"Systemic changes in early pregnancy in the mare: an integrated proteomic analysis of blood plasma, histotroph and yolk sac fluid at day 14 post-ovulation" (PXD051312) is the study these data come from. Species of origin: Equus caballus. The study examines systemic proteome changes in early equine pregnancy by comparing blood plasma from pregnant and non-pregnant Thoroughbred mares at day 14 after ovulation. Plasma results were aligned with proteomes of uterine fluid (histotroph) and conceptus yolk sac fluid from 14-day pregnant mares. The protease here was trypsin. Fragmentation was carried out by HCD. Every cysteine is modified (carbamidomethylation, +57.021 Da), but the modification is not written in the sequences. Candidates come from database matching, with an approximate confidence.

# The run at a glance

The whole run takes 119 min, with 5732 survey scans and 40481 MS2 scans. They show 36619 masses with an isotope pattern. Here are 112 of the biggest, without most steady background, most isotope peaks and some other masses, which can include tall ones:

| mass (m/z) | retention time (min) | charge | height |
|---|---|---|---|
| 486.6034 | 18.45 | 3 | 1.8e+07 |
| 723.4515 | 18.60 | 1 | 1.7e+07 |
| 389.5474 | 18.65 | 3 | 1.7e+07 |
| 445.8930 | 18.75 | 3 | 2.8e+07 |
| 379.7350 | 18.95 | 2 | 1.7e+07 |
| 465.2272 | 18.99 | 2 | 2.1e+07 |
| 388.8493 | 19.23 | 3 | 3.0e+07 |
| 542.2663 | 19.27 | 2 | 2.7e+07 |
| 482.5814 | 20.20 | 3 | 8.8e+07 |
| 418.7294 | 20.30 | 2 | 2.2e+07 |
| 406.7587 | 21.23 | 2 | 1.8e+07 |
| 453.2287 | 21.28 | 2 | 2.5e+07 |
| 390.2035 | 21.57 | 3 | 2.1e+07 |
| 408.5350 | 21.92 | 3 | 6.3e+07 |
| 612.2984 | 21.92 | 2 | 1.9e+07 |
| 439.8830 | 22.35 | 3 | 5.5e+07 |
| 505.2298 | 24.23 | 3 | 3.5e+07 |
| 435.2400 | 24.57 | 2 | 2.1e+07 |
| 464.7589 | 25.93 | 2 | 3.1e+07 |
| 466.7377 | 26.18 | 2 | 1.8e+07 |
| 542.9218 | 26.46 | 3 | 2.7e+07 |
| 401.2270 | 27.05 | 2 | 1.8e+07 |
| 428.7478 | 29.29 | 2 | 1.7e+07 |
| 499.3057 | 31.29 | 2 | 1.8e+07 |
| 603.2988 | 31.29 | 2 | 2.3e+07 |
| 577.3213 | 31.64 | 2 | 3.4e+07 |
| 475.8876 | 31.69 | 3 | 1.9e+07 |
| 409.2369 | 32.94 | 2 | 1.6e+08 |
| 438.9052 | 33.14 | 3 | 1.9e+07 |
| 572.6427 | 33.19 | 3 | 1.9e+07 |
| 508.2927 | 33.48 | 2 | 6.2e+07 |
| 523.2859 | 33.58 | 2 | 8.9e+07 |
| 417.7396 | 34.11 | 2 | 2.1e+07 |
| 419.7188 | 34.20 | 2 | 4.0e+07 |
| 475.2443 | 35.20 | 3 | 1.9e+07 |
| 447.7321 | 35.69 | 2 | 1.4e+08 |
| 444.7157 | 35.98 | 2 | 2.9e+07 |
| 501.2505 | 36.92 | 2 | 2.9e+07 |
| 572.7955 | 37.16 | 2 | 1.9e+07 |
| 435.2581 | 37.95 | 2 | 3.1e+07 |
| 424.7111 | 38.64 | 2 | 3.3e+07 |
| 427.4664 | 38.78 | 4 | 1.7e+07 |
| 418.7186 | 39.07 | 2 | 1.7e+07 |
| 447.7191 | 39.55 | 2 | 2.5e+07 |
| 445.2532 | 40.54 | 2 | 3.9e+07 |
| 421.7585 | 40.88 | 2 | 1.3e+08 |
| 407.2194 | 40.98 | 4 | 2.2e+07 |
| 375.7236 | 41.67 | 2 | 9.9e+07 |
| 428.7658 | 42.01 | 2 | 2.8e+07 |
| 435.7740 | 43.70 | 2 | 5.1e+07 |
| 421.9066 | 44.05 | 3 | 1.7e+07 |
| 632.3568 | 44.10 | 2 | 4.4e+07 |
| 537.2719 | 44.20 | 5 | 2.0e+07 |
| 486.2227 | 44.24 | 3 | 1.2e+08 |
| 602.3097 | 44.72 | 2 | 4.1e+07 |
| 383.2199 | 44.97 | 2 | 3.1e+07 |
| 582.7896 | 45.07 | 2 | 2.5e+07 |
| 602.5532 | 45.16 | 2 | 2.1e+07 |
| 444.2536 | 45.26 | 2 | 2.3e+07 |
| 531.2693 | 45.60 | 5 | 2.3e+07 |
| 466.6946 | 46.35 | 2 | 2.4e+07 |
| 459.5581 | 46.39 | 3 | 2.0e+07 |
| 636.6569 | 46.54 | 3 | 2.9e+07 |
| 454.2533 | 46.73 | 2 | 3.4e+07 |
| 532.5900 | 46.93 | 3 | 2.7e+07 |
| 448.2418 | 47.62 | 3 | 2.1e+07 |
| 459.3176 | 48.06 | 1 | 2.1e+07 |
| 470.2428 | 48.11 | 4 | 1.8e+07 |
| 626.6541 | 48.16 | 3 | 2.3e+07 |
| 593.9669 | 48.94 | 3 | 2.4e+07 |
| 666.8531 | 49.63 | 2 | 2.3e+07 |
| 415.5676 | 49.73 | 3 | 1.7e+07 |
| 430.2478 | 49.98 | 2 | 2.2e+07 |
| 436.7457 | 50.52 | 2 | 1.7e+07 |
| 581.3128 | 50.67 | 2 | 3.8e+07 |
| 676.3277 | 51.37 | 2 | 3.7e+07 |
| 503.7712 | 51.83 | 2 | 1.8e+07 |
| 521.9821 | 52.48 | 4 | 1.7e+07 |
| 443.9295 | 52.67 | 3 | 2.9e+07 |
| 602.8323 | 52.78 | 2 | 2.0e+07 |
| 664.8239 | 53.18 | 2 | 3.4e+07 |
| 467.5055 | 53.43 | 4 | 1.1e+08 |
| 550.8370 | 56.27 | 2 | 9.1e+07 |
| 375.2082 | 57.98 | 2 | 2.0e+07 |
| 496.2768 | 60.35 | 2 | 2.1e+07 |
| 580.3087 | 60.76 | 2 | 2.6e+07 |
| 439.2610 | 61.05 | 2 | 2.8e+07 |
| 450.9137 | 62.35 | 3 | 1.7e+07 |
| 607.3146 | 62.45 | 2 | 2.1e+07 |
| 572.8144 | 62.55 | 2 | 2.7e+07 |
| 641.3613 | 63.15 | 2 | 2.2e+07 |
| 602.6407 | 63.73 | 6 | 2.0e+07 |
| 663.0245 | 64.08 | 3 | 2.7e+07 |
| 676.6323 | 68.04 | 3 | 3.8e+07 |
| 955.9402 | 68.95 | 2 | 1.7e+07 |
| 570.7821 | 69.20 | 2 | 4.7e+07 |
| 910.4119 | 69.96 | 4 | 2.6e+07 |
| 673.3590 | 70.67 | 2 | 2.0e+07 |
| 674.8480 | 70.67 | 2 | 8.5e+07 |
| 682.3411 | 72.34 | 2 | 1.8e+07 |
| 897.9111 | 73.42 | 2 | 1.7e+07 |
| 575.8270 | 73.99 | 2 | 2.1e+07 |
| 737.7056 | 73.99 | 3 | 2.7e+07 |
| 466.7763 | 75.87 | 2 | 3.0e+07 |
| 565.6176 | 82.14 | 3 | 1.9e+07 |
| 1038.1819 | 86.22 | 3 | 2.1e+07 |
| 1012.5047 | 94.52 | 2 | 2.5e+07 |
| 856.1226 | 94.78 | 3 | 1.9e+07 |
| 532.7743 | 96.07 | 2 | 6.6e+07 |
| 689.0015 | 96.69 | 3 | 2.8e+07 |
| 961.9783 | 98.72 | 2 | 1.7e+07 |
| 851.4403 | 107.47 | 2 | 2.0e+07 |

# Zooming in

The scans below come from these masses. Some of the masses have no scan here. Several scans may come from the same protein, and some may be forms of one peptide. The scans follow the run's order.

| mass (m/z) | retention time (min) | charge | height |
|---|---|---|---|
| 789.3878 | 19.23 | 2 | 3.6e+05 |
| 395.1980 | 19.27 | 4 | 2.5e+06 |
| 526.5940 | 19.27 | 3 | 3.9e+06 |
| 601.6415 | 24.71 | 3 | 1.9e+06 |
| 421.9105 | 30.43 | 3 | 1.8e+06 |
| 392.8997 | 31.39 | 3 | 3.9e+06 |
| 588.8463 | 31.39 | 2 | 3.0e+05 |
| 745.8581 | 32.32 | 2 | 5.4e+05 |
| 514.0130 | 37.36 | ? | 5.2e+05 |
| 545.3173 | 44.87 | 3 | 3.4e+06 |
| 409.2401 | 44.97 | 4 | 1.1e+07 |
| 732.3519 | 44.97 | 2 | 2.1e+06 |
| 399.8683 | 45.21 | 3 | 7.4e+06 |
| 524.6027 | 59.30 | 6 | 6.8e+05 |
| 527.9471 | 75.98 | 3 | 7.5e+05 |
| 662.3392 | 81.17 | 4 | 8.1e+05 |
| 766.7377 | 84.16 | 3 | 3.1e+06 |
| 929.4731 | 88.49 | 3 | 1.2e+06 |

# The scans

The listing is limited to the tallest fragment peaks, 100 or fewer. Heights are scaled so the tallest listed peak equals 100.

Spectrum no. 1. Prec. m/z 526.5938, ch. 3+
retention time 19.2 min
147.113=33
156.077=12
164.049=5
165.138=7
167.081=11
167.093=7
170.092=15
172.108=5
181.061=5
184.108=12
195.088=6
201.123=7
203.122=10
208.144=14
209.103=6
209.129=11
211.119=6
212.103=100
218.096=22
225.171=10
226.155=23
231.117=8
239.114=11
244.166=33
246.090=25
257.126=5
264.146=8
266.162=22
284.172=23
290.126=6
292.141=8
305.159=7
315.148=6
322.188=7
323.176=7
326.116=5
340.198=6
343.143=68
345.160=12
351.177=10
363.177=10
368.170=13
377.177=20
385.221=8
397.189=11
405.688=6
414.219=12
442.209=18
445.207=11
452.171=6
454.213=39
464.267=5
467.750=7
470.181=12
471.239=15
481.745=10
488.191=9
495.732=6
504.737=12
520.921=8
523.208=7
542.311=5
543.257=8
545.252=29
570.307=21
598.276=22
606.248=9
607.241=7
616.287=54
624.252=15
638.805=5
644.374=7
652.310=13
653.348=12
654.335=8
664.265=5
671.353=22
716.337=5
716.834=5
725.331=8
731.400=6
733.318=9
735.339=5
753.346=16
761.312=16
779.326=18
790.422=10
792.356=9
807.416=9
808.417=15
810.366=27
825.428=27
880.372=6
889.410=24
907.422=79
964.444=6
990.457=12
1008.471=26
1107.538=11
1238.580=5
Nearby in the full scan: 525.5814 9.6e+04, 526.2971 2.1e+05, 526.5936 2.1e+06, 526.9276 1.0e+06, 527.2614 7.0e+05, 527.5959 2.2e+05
Assigned peaks:
* 147.113 = y1 +K
* 284.172 = y2 +H
* 385.221 = y3 +T
* 545.252 = y4 +C
* 616.287 = y5 +A
* 753.346 = y6 +H
* 377.177 = y6^2
* 810.366 = y7 +G
* 405.688 = y7^2
* 907.422 = y8 +P
* 454.213 = y8^2
* 1008.471 = y9 +T
* 504.737 = y9^2
* 1107.538 = y10 +V
* 1238.580 = y11 +M
* 226.155 = b2 +KP
* 340.198 = b3 +N
* 471.239 = b4 +M
* 570.307 = b5 +V
* 671.353 = b6 +T
* 825.428 = b8 +PG
* 481.745 = b9^2 +H
* 716.337 = b13^2
* 266.162 = y2-H2O
* 184.108 = y3-H2O^2
* 598.276 = y5-H2O
* 735.339 = y6-H2O
* 368.170 = y6-H2O^2
* 792.356 = y7-H2O
* 889.410 = y8-H2O
* 445.207 = y8-H2O^2
* 990.457 = y9-H2O
* 495.732 = y9-H2O^2
* 716.834 = y13-NH3^2
* 208.144 = b2-H2O
* 209.129 = b2-NH3
* 322.188 = b3-H2O
* 653.348 = b6-H2O
* 654.335 = b6-NH3
* 807.416 = b8-H2O
* 638.805 = b12-H2O^2
* 542.311 = a5
* 520.921 = prec-NH3^3
* 167.093 = int GH-CO
* 195.088 = int GH
* 201.123 = int VT
* 203.122 = int MV-CO
* 209.103 = int HA
* 211.119 = int TH-CO
* 212.103 = int PN
* 218.096 = int NM-CO
* 231.117 = int MV
* 239.114 = int TH
* 246.090 = int NM
* 292.141 = int PGH
* 343.143 = int PNM
* 345.160 = int NMV
* 363.177 = int PGHA
* 442.209 = int PNMV
* 470.181 = int HACT
* 523.208 = int PGHAC
* 543.257 = int PNMVT
* 624.252 = int PGHACT
Sequence: KPNMVTPGHACTHK - near certain, 99%

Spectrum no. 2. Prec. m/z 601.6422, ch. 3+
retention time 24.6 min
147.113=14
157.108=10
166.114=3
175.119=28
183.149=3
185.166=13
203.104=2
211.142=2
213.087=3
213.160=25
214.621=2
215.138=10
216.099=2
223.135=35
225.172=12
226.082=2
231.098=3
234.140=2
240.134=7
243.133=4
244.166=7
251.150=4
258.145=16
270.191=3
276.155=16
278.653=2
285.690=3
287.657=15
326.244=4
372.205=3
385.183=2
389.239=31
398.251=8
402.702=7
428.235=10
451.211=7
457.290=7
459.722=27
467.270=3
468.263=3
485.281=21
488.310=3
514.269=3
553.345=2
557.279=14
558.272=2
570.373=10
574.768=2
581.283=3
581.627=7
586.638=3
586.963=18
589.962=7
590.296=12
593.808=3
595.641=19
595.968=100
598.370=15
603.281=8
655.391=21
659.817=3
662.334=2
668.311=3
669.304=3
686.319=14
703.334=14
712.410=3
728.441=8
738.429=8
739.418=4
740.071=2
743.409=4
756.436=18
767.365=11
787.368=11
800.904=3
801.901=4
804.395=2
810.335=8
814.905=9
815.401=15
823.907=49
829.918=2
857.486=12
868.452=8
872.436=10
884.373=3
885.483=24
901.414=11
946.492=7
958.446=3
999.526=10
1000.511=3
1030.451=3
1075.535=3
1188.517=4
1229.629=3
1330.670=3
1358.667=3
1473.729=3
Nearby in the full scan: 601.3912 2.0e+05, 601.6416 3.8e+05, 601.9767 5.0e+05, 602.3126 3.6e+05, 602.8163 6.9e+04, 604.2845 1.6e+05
Assigned peaks:
* 175.119 = y1 +R
* 166.114 = y2^2 +R
* 223.135 = y3^2 +N
* 287.657 = y4^2 +E
* 804.395 = y6 +TE
* 402.702 = y6^2
* 459.722 = y7^2 +N
* 574.768 = y9^2 +TE
* 603.281 = y10^2 +G
* 659.817 = y11^2 +I
* 703.334 = y12^2 +S
* 767.365 = y13^2 +Q
* 823.907 = y14^2 +L
* 270.191 = b2 +RL
* 398.251 = b3 +Q
* 485.281 = b4 +S
* 598.370 = b5 +I
* 655.391 = b6 +G
* 756.436 = b7 +T
* 885.483 = b8 +E
* 999.526 = b9 +N
* 1229.629 = b11 +TE
* 1358.667 = b12 +E
* 814.905 = b14^2 +NR
* 157.108 = y1-H2O
* 428.235 = y3-NH3
* 214.621 = y3-NH3^2
* 557.279 = y4-NH3
* 278.653 = y4-H2O^2
* 686.319 = y5-NH3
* 787.368 = y6-NH3
* 901.414 = y7-NH3
* 451.211 = y7-NH3^2
* 1030.451 = y8-NH3
* 1188.517 = y10-NH3
* 815.401 = y14-NH3^2
* 467.270 = b4-H2O
* 468.263 = b4-NH3
* 234.140 = b4-H2O^2
* 738.429 = b7-H2O
* 739.418 = b7-NH3
* 868.452 = b8-NH3
* 457.290 = a4
* 570.373 = a5
* 728.441 = a7
* 857.486 = a8
* 595.641 = prec-H2O^3
* 595.968 = prec-NH3^3
* 203.104 = int TE-CO
* 213.087 = int TE-H2O
* 216.099 = int QS
* 231.098 = int TE
* 240.134 = int SIG-H2O
* 258.145 = int SIG
Sequence: RLQSIGTENTEENRR - near certain, 99%

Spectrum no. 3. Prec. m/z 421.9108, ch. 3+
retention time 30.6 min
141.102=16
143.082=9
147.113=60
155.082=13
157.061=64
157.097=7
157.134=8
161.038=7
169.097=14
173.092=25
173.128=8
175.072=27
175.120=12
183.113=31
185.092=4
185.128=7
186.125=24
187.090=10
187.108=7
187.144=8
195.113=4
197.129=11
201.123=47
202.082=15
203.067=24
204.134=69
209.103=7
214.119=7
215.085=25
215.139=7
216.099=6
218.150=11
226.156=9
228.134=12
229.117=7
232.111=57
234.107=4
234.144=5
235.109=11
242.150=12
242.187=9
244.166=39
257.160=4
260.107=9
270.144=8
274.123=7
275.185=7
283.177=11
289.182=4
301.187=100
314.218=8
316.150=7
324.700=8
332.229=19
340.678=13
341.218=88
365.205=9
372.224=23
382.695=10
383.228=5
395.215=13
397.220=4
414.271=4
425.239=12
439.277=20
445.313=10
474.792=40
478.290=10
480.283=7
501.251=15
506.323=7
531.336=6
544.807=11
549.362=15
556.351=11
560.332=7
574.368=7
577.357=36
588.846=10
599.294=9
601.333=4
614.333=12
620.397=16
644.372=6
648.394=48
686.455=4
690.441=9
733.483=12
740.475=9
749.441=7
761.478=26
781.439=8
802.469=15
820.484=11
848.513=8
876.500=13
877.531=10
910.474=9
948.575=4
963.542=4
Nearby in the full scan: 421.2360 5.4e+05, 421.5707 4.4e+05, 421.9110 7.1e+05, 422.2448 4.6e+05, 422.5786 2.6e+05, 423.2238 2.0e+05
Assigned peaks:
* 147.113 = y1 +K
* 204.134 = y2 +G
* 301.187 = y3 +P
* 372.224 = y4 +A
* 740.475 = y7 +RIV
* 877.531 = y8 +H
* 439.277 = y8^2
* 948.575 = y9 +A
* 474.792 = y9^2
* 531.336 = y10^2 +I
* 588.846 = y11^2 +D
* 203.067 = b2 +SD
* 316.150 = b3 +I
* 340.678 = b6^2 +AHR
* 397.220 = b7^2 +I
* 963.542 = b9 +VA
* 186.125 = y2-H2O
* 187.108 = y2-NH3
* 283.177 = y3-H2O
* 175.072 = a2
* 365.205 = int AHR
* 478.290 = int IAHR
* 506.323 = int HRIV
Sequence: SDIAHRIVAPGK - near certain, 99%

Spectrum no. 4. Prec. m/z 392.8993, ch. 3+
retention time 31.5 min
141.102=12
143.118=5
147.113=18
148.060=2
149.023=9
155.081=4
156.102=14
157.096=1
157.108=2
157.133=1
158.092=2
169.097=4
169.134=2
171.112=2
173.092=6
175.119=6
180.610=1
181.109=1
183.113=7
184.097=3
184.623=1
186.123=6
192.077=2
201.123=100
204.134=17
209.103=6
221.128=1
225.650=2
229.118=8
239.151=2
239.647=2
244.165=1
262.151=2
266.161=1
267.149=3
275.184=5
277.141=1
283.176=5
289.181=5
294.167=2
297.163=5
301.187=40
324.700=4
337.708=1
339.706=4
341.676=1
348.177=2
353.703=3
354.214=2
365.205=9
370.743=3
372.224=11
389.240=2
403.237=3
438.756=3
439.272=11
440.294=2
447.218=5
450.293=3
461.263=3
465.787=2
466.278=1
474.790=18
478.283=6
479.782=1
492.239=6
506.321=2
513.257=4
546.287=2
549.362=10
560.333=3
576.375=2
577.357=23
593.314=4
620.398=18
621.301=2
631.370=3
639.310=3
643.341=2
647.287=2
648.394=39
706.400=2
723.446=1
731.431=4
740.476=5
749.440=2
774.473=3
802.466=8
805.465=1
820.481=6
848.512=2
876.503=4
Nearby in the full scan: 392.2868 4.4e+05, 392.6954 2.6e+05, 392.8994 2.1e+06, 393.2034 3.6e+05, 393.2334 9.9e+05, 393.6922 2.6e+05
Relative to scan 3, this peptide measures about 87.03 Da lighter. Recurring here: that scan's y1, y2, y3, y4, y7, y8^2 and y9^2. Moved by the same mass, divided by the ion's charge: that scan's b3 to 229.118 (b2 here), b6^2 to 297.163 (b5^2 here), b7^2 to 353.703 (b6^2 here), b9 to 876.503 (b8 here).
Assigned peaks:
* 147.113 = y1 +K
* 204.134 = y2 +G
* 301.187 = y3 +P
* 372.224 = y4 +A
* 740.476 = y7 +RIV
* 370.743 = y7^2
* 439.272 = y8^2 +H
* 474.790 = y9^2 +A
* 229.118 = b2 +DI
* 593.314 = b5 +AHR
* 297.163 = b5^2
* 706.400 = b6 +I
* 353.703 = b6^2
* 805.465 = b7 +V
* 403.237 = b7^2
* 876.503 = b8 +A
* 438.756 = b8^2
* 186.123 = y2-H2O
* 283.176 = y3-H2O
* 354.214 = y4-H2O
* 723.446 = y7-NH3
* 466.278 = y9-NH3^2
* 201.123 = a2
* 848.512 = a8
* 141.102 = int AP-CO
* 143.118 = int VA-CO
* 155.081 = int PG
* 169.097 = int AP
* 171.112 = int VA
* 181.109 = int AH-CO
* 209.103 = int AH
* 294.167 = int HR
* 365.205 = int AHR
* 506.321 = int HRIV
Sequence: DIAHRIVAPGK - near certain, 99%

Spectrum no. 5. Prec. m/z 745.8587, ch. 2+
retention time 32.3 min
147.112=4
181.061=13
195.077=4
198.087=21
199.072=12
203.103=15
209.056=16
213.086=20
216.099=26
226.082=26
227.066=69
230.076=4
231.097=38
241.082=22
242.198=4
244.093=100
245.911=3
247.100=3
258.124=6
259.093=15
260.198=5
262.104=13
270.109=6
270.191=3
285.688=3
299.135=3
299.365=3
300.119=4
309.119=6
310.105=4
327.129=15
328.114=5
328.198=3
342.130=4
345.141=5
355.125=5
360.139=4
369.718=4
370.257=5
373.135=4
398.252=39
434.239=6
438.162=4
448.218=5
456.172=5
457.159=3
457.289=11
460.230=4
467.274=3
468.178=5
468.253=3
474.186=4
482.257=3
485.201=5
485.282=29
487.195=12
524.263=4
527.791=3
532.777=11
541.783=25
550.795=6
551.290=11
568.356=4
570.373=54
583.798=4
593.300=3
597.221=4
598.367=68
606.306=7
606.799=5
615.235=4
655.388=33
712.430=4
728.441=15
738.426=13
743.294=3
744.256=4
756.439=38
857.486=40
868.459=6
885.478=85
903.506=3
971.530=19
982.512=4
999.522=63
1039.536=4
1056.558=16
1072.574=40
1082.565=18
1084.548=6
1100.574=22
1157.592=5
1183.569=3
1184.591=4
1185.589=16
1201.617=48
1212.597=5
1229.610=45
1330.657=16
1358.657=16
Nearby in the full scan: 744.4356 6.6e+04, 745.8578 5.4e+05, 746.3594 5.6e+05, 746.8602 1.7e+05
Relative to scan 2, this peptide measures about 312.20 Da lighter. Shared peaks include that scan's b4, b5, b6, b7, b8, b9, b11 and b12.
Assigned peaks:
* 262.104 = y2 +EN
* 270.191 = b2 +RL
* 398.252 = b3 +Q
* 485.282 = b4 +S
* 598.367 = b5 +I
* 655.388 = b6 +G
* 328.198 = b6^2
* 756.439 = b7 +T
* 885.478 = b8 +E
* 999.522 = b9 +N
* 1100.574 = b10 +T
* 550.795 = b10^2
* 1229.610 = b11 +E
* 1358.657 = b12 +E
* 244.093 = y2-H2O
* 373.135 = y3-H2O
* 474.186 = y4-H2O
* 467.274 = b4-H2O
* 468.253 = b4-NH3
* 738.426 = b7-H2O
* 369.718 = b7-H2O^2
* 868.459 = b8-NH3
* 434.239 = b8-H2O^2
* 1082.565 = b10-H2O
* 541.783 = b10-H2O^2
* 1212.597 = b11-NH3
* 606.306 = b11-H2O^2
* 606.799 = b11-NH3^2
* 242.198 = a2
* 370.257 = a3
* 457.289 = a4
* 570.373 = a5
* 728.441 = a7
* 857.486 = a8
* 971.530 = a9
* 1072.574 = a10
* 1201.617 = a11
* 1330.657 = a12
* 198.087 = int QS-H2O
* 203.103 = int TE-CO
* 213.086 = int TE-H2O
* 216.099 = int QS
* 231.097 = int TE
* 241.082 = int EE-H2O
* 259.093 = int EE
* 327.129 = int TEN-H2O
* 342.130 = int TEE-H2O
* 345.141 = int TEN
* 360.139 = int TEE
Sequence: RLQSIGTENTEEN - near certain, 99%

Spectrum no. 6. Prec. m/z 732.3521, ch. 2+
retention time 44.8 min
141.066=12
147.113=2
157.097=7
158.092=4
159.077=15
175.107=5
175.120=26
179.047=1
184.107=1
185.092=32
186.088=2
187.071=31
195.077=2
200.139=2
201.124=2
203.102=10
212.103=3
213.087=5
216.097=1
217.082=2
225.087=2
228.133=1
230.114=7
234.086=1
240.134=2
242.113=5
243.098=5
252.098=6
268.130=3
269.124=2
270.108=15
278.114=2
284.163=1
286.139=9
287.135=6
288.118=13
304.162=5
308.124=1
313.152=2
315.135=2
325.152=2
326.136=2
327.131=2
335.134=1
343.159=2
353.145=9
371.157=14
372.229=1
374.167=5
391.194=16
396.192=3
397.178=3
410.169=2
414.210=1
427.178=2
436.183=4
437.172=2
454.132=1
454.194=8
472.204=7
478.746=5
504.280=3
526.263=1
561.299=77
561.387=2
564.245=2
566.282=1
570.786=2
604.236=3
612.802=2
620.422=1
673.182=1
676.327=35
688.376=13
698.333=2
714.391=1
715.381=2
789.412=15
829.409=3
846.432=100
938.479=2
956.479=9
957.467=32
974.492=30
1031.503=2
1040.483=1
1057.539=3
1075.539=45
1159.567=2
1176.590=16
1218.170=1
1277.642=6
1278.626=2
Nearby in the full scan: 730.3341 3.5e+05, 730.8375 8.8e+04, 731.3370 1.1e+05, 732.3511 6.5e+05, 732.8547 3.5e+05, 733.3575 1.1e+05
Assigned peaks:
* 175.120 = y1 +R
* 304.162 = y2 +E
* 391.194 = y3 +S
* 504.280 = y4 +L
* 561.299 = y5 +G
* 676.327 = y6 +D
* 789.412 = y7 +L
* 846.432 = y8 +G
* 974.492 = y9 +Q
* 1075.539 = y10 +T
* 1176.590 = y11 +T
* 1277.642 = y12 +T
* 187.071 = b2 +GE
* 288.118 = b3 +T
* 158.092 = y1-NH3
* 287.135 = y2-NH3
* 374.167 = y3-NH3
* 829.409 = y8-NH3
* 956.479 = y9-H2O
* 957.467 = y9-NH3
* 478.746 = y9-H2O^2
* 1159.567 = y11-NH3
* 270.108 = b3-H2O
* 371.157 = b4-H2O
* 472.204 = b5-H2O
* 159.077 = a2
* 175.107 = int TT-CO
* 185.092 = int TT-H2O
* 186.088 = int QG
* 201.124 = int LS
* 203.102 = int TT
* 212.103 = int TQ-H2O
* 217.082 = int SE
* 230.114 = int TQ
* 286.139 = int GLD
* 343.159 = int GLDG
Sequence: GETTTQGLDGLSER - near certain, 99%

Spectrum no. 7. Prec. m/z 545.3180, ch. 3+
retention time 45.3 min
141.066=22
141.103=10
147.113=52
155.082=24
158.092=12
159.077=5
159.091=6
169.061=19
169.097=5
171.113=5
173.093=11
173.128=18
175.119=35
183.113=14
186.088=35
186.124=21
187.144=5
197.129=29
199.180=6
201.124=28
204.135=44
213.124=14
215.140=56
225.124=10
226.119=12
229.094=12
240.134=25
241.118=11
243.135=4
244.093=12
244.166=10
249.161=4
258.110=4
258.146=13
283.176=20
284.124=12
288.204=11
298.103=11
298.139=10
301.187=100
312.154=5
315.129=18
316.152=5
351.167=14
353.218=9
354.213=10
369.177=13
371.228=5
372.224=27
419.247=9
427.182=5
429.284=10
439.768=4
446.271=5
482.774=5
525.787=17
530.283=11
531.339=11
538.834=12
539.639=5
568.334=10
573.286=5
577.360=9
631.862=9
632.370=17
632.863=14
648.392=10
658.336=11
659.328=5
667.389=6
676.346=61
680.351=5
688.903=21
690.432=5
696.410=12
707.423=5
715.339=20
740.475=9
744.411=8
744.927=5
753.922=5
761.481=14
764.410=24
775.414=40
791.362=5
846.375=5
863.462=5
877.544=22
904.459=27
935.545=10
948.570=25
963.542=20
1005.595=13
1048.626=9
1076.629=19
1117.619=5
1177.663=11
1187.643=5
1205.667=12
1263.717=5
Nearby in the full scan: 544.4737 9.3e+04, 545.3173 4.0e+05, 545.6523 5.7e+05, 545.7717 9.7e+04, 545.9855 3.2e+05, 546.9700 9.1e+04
Against scan 3, the neutral mass is about 370.22 Da heavier. Recurring here: that scan's y1, y2, y3, y4, y7, y8, y9 and y10^2. Shifted by that mass, divided by the ion's charge: scan 3's b2 to 573.286 (b5 here), b6^2 to 525.787 (b9^2 here).
Assigned peaks:
* 147.113 = y1 +K
* 204.135 = y2 +G
* 301.187 = y3 +P
* 372.224 = y4 +A
* 740.475 = y7 +RIV
* 877.544 = y8 +H
* 948.570 = y9 +A
* 531.339 = y10^2 +I
* 1263.717 = y12 +SD
* 632.370 = y12^2
* 688.903 = y13^2 +L
* 258.146 = b2 +KE
* 371.228 = b3 +L
* 573.286 = b5 +SD
* 525.787 = b9^2
* 631.862 = b11^2 +IV
* 667.389 = b12^2 +A
* 744.411 = b14^2 +PG
* 186.124 = y2-H2O
* 283.176 = y3-H2O
* 354.213 = y4-H2O
* 240.134 = b2-H2O
* 241.118 = b2-NH3
* 353.218 = b3-H2O
* 539.639 = prec-NH3^3
* 226.119 = int APG
* 298.139 = int LSD-H2O
* 316.152 = int LSD
Sequence: KELSDIAHRIVAPGK - near certain, 99%

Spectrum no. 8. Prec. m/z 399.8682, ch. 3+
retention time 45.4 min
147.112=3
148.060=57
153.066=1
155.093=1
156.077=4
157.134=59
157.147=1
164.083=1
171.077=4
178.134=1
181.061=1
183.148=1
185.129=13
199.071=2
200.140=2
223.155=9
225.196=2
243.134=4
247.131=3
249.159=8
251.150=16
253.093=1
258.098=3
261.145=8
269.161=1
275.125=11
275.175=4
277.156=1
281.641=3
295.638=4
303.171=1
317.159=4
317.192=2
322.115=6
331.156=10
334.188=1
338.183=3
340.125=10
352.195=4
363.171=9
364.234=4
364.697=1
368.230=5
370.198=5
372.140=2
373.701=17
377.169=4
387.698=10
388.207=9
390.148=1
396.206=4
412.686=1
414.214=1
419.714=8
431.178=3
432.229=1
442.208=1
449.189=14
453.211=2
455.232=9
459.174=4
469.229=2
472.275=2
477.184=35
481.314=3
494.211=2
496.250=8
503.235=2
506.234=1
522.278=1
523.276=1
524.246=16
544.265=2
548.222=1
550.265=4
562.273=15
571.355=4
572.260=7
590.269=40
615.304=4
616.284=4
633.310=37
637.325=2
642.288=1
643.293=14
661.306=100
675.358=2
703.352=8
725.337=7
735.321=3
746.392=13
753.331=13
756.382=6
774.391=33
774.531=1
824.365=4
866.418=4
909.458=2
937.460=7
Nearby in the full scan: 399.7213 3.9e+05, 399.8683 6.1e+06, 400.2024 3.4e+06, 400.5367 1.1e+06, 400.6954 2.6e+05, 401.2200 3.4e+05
Assigned peaks:
* 148.060 = y1 +E
* 261.145 = y2 +L
* 185.129 = b2 +AL
* 524.246 = b5 +SDH
* 661.306 = b6 +H
* 331.156 = b6^2
* 774.391 = b7 +I
* 387.698 = b7^2
* 937.460 = b8 +Y
* 469.229 = b8^2
* 243.134 = y2-H2O
* 506.234 = b5-H2O
* 643.293 = b6-H2O
* 756.382 = b7-H2O
* 157.134 = a2
* 496.250 = a5
* 633.310 = a6
* 746.392 = a7
* 909.458 = a8
* 223.155 = int HI-CO
* 247.131 = int HH-CO
* 249.159 = int IY-CO
* 251.150 = int HI
* 253.093 = int DH
* 275.125 = int HH
* 277.156 = int IY
* 322.115 = int SDH-H2O
* 340.125 = int SDH
* 388.207 = int HHI
* 414.214 = int HIY
* 453.211 = int LSDH
* 477.184 = int SDHH
* 503.235 = int DHHI
Sequence: ALSDHHIYLE - near certain, 98%

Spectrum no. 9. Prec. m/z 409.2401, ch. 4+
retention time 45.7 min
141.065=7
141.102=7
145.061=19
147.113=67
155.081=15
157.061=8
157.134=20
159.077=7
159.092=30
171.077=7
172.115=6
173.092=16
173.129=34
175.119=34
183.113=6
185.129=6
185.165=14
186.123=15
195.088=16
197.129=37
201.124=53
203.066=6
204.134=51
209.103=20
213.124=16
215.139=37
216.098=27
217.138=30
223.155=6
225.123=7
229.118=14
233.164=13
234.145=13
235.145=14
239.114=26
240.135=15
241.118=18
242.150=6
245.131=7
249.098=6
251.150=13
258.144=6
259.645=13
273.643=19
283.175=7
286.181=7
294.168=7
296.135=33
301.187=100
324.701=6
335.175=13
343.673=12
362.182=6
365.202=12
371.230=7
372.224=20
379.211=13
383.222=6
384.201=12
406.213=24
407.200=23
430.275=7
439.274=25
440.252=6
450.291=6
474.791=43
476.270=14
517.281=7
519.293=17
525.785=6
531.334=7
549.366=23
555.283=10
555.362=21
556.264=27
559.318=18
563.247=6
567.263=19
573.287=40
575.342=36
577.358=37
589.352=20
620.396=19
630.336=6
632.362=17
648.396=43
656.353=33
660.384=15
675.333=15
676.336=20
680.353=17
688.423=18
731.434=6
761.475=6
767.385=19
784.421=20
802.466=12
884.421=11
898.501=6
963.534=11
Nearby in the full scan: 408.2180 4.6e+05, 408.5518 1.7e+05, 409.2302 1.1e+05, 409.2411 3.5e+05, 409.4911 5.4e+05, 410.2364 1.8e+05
Same neutral mass as scan 7, at another charge and at about the same time. Recurring here: scan 7's b5, b9^2, y1, y2, y3, y4, y10^2 and y12^2.
Assigned peaks:
* 147.113 = y1 +K
* 204.134 = y2 +G
* 301.187 = y3 +P
* 372.224 = y4 +A
* 439.274 = y8^2
* 474.791 = y9^2 +A
* 531.334 = y10^2 +I
* 632.362 = y12^2 +SD
* 258.144 = b2 +KE
* 371.230 = b3 +L
* 573.287 = b5 +SD
* 379.211 = b7^2 +IA
* 525.785 = b9^2 +HR
* 186.123 = y2-H2O
* 283.175 = y3-H2O
* 240.135 = b2-H2O
* 241.118 = b2-NH3
* 440.252 = b4-H2O
* 555.283 = b5-H2O
* 556.264 = b5-NH3
* 335.175 = b6-NH3^2
* 517.281 = b9-NH3^2
* 365.202 = int AHR
Sequence: KELSDIAHRIVAPGK - near certain, 99%

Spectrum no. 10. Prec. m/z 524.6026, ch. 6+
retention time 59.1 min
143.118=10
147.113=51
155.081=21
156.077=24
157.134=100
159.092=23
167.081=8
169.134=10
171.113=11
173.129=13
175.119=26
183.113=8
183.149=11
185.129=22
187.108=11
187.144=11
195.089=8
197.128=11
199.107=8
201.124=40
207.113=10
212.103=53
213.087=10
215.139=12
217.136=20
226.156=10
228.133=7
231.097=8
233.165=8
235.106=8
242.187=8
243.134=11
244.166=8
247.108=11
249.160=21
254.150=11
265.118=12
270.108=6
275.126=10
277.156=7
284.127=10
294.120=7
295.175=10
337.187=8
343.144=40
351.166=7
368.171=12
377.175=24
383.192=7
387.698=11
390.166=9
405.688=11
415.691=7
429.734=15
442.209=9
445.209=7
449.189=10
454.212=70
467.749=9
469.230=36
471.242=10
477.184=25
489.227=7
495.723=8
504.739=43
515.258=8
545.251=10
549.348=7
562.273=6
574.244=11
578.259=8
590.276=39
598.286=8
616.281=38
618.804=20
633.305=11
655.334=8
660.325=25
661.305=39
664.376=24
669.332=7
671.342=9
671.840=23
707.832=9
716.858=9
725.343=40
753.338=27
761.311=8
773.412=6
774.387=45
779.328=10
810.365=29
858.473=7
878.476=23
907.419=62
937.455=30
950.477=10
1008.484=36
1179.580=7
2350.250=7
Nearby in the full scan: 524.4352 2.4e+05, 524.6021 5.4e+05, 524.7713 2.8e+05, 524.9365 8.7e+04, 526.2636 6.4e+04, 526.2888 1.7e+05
Assigned peaks:
* 147.113 = y1 +K
* 545.251 = y4 +CTH
* 616.281 = y5 +A
* 753.338 = y6 +H
* 377.175 = y6^2
* 810.365 = y7 +G
* 405.688 = y7^2
* 907.419 = y8 +P
* 454.212 = y8^2
* 1008.484 = y9 +T
* 504.739 = y9^2
* 725.343 = y13^2
* 185.129 = b2 +AL
* 661.305 = b6
* 774.387 = b7 +I
* 387.698 = b7^2
* 937.455 = b8 +Y
* 469.230 = b8^2
* 1179.580 = b10 +LE
* 618.804 = b11^2 +G
* 669.332 = b12^2 +T
* 598.286 = y5-H2O
* 368.171 = y6-H2O^2
* 445.209 = y8-H2O^2
* 254.150 = b3-H2O
* 660.325 = b12-H2O^2
* 716.858 = b13-H2O^2
* 773.412 = b14-H2O^2
* 157.134 = a2
* 244.166 = a3
* 155.081 = int PG
* 171.113 = int TP-CO
* 173.129 = int LS-CO
* 183.113 = int LS-H2O
* 187.144 = int TL-CO
* 195.089 = int GH
* 197.128 = int TL-H2O
* 199.107 = int TP
* 201.124 = int LS
* 212.103 = int PN
* 215.139 = int TL
* 226.156 = int KP
* 242.187 = int LK
* 243.134 = int LE
* 249.160 = int IY-CO
* 275.126 = int HH
* 277.156 = int IY
* 343.144 = int PNM
* 442.209 = int PNMV
* 471.242 = int KPNM
* 477.184 = int SDHH
Sequence: ALSDHHIYLEGTLLKPNMVTPGHACTHK picked at isotope +2 - near certain, 99%

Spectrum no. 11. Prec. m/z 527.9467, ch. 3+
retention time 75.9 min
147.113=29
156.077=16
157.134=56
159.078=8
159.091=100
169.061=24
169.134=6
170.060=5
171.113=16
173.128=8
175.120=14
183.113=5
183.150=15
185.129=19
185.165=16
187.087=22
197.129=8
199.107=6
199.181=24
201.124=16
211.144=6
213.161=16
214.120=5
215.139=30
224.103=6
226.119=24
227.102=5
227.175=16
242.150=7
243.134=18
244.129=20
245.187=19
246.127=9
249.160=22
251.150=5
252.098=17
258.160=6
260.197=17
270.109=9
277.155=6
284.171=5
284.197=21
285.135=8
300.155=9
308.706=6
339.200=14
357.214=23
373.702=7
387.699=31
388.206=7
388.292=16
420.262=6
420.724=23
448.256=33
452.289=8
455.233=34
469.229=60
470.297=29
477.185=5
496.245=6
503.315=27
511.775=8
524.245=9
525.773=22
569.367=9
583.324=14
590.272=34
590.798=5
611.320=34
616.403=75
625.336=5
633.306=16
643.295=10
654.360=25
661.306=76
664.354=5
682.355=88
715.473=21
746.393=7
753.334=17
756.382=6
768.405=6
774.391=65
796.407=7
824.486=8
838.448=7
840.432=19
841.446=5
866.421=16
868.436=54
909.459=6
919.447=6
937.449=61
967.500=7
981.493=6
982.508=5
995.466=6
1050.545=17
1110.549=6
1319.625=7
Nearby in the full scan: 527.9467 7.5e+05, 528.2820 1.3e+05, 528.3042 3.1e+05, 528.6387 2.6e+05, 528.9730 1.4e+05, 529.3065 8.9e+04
Against scan 8, the neutral mass is about 384.24 Da heavier. Shared peaks include that scan's b2, b5, b6, b7, b7^2, b8 and b8^2.
Assigned peaks:
* 245.187 = y2 +LL
* 185.129 = b2 +AL
* 524.245 = b5 +SDH
* 661.306 = b6 +H
* 774.391 = b7 +I
* 387.699 = b7^2
* 937.449 = b8 +Y
* 469.229 = b8^2
* 1050.545 = b9 +L
* 525.773 = b9^2
* 227.175 = y2-H2O
* 643.295 = b6-H2O
* 756.382 = b7-H2O
* 919.447 = b8-H2O
* 157.134 = a2
* 746.393 = a7
* 909.459 = a8
* 300.155 = int LEG
* 477.185 = int SDHH
Sequence: ALSDHHIYLEGTLL - near certain, 99%

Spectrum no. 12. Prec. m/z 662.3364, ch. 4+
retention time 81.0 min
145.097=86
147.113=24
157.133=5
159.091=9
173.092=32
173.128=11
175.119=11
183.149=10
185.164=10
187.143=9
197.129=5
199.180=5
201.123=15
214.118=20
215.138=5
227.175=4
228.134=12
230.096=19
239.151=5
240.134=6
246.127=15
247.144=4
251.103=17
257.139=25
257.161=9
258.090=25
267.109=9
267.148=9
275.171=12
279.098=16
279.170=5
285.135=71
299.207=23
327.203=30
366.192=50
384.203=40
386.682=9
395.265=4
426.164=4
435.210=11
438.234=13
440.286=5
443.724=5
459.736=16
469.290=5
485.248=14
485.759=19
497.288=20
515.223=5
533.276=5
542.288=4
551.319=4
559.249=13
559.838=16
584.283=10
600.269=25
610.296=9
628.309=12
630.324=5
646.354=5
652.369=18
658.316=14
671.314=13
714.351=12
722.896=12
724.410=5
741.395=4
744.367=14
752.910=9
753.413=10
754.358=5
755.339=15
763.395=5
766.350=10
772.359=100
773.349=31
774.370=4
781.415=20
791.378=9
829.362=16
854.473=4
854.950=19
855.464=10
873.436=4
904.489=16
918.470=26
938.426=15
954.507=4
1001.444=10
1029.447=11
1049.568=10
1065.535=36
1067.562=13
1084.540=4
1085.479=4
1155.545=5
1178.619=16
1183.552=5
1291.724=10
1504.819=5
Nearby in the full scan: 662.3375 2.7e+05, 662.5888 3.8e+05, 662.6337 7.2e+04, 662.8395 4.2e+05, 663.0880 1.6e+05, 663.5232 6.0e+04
Assigned peaks:
* 147.113 = y1 +K
* 275.171 = y2 +Q
* 438.234 = y3 +Y
* 551.319 = y4 +L
* 652.369 = y5 +T
* 781.415 = y6 +E
* 918.470 = y7 +H
* 459.736 = y7^2
* 1065.535 = y8 +F
* 533.276 = y8^2
* 1178.619 = y9 +L
* 646.354 = y10^2 +I
* 724.410 = y12^2 +GV
* 1504.819 = y13 +G
* 752.910 = y13^2
* 173.092 = b2 +TA
* 559.249 = b5 +DDR
* 658.316 = b6 +V
* 772.359 = b7 +N
* 386.682 = b7^2
* 435.210 = b8^2 +P
* 1029.447 = b9 +C
* 515.223 = b9^2
* 600.269 = b11^2 +IG
* 257.161 = y2-H2O
* 763.395 = y6-H2O
* 754.358 = b7-H2O
* 755.339 = b7-NH3
* 145.097 = a2
* 630.324 = a6
* 744.367 = a7
* 1001.444 = a9
* 214.118 = int GGV
* 228.134 = int IGG
* 327.203 = int IGGV
* 485.248 = int DRVN
* 584.283 = int PCIGGV
* 753.413 = y13^2 iso1
Sequence: TADDRVNPCIGGVILFHETLYQK - near certain, 99%

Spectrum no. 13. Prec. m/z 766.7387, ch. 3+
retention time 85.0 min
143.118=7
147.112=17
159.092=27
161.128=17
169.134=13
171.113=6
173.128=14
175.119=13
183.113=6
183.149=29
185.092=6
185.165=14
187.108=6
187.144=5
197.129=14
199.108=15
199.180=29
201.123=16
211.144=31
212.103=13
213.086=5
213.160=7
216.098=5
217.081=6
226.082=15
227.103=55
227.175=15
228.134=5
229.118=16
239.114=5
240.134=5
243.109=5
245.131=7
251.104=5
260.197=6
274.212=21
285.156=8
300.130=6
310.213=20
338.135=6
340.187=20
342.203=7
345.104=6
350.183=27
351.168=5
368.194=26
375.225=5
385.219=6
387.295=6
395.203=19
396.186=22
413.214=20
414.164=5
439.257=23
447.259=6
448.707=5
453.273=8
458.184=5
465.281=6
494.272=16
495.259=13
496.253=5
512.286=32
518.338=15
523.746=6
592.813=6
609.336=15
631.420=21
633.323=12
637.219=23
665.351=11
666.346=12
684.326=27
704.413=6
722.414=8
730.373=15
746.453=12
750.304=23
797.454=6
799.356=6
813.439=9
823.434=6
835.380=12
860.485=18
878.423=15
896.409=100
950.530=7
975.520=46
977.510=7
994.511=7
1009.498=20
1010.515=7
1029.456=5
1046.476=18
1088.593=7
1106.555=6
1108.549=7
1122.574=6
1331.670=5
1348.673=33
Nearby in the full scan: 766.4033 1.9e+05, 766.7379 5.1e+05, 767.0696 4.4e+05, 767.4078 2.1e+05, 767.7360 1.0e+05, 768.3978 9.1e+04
Assigned peaks:
* 147.112 = y1 +K
* 260.197 = y2 +L
* 375.225 = y3 +D
* 684.326 = y6 +GDH
* 799.356 = y7 +D
* 896.409 = y8 +P
* 448.707 = y8^2
* 1009.498 = y9 +L
* 1122.574 = y10 +I
* 1348.673 = y12 +PE
* 243.109 = b2 +QN
* 300.130 = b3 +G
* 413.214 = b4 +I
* 512.286 = b5 +V
* 609.336 = b6 +P
* 722.414 = b7 +I
* 950.530 = b9 +VE
* 496.253 = y9-H2O^2
* 226.082 = b2-NH3
* 395.203 = b4-H2O
* 396.186 = b4-NH3
* 494.272 = b5-H2O
* 495.259 = b5-NH3
* 704.413 = b7-H2O
* 385.219 = a4
* 285.156 = int NGI
* 310.213 = int IVP
* 340.187 = int PEI
* 342.203 = int IVE
* 439.257 = int PIVE
* 453.273 = int PEIL
* 637.219 = int PDGDHD
* 665.351 = int PIVEPE
Sequence: QNGIVPIVEPEILPDGDHDLK - near certain, 98%

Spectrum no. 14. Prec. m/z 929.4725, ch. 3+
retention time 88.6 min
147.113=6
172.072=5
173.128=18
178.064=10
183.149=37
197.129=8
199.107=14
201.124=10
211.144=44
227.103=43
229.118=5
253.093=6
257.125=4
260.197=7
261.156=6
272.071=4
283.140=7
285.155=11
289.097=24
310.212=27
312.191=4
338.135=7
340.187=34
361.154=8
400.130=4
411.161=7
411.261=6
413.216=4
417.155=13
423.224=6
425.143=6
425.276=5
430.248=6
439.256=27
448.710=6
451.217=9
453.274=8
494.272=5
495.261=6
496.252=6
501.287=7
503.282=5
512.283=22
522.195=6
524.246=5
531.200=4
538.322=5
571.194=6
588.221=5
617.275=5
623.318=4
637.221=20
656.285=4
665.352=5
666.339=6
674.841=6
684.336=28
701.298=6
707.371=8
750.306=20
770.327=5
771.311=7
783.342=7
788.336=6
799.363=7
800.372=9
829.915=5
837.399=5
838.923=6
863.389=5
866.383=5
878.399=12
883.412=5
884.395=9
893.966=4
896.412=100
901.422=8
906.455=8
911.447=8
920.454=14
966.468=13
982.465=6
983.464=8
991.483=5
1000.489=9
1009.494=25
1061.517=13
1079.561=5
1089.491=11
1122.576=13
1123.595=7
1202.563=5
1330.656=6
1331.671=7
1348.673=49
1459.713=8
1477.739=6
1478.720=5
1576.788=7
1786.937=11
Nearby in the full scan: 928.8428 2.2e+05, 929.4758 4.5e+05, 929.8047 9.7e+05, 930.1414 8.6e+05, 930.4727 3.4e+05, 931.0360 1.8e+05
Against scan 13, the neutral mass is about 488.20 Da heavier. The peaks in common include that scan's y2, y6, y7, y8, y8^2, y9, y10 and y12. Moved by the same mass: that scan's b3 to 788.336 (b7 here), b4 to 901.422 (b8 here), b5 to 1000.489 (b9 here).
Assigned peaks:
* 147.113 = y1 +K
* 260.197 = y2 +L
* 512.283 = y4 +HD
* 684.336 = y6 +GD
* 799.363 = y7 +D
* 896.412 = y8 +P
* 448.710 = y8^2
* 1009.494 = y9 +L
* 1122.576 = y10 +I
* 1348.673 = y12 +PE
* 674.841 = y12^2
* 1576.788 = y14 +VE
* 1786.937 = y16 +PI
* 893.966 = y16^2
* 201.124 = b2 +SI
* 361.154 = b3 +C
* 617.275 = b5 +QQ
* 788.336 = b7 +NG
* 901.422 = b8 +I
* 1000.489 = b9 +V
* 494.272 = y4-H2O
* 495.261 = y4-NH3
* 878.399 = y8-H2O
* 991.483 = y9-H2O
* 496.252 = y9-H2O^2
* 1330.656 = y12-H2O
* 1459.713 = y13-H2O
* 770.327 = b7-H2O
* 771.311 = b7-NH3
* 883.412 = b8-H2O
* 884.395 = b8-NH3
* 983.464 = b9-NH3
* 173.128 = a2
* 172.072 = int NG
* 183.149 = int PI-CO
* 197.129 = int VP
* 199.107 = int EP-CO
* 211.144 = int PI
* 227.103 = int EP
* 229.118 = int VE
* 253.093 = int DH
* 257.125 = int QQ
* 285.155 = int NGI
* 289.097 = int CQ
* 310.212 = int IVP
* 340.187 = int PEI
* 413.216 = int QNGI
* 417.155 = int CQQ
* 425.143 = int DGDH
* 439.256 = int PIVE
* 453.274 = int PEIL
* 522.195 = int PDGDH
* 531.200 = int CQQN
* 637.221 = int PDGDHD
* 665.352 = int PIVEPE
* 1331.671 = y12-H2O iso1
Sequence: SICQQNGIVPIVEPEILPDGDHDLK - near certain, 99%

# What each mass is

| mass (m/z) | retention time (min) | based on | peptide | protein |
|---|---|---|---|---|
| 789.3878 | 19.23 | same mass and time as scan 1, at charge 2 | KPNMVTPGHACTHK | ALDOA |
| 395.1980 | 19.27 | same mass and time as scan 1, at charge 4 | KPNMVTPGHACTHK | ALDOA |
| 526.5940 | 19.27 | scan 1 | KPNMVTPGHACTHK | ALDOA |
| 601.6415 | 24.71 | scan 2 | RLQSIGTENTEENRR | ALDOA |
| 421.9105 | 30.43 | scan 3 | SDIAHRIVAPGK | ALDOA |
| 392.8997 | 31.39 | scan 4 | DIAHRIVAPGK | ALDOA |
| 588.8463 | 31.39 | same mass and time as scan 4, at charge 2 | DIAHRIVAPGK | ALDOA |
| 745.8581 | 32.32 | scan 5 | RLQSIGTENTEEN | ALDOA |
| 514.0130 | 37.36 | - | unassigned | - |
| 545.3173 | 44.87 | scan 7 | KELSDIAHRIVAPGK | ALDOA |
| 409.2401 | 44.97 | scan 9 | KELSDIAHRIVAPGK | ALDOA |
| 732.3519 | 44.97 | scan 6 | GETTTQGLDGLSER | ALDOA |
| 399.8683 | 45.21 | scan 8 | ALSDHHIYLE | ALDOA |
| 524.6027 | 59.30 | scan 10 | ALSDHHIYLEGTLLKPNMVTPGHACTHK picked at isotope +2 | ALDOA |
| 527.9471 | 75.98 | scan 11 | ALSDHHIYLEGTLL | ALDOA |
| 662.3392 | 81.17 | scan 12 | TADDRVNPCIGGVILFHETLYQK | ALDOA |
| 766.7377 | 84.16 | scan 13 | QNGIVPIVEPEILPDGDHDLK | ALDOA |
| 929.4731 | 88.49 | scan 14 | SICQQNGIVPIVEPEILPDGDHDLK | ALDOA |

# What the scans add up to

- Scans 1, 2, 3, 4, 5, 6, 7, 8, 9, 10, 11, 12, 13 and 14: 13 peptides of Fructose-bisphosphate aldolase (ALDOA, A0A3Q2L254). These scans cover residues 58-72, 87-101, 109-131, 165-178, 220-244 and 260-287 of its 408 residues.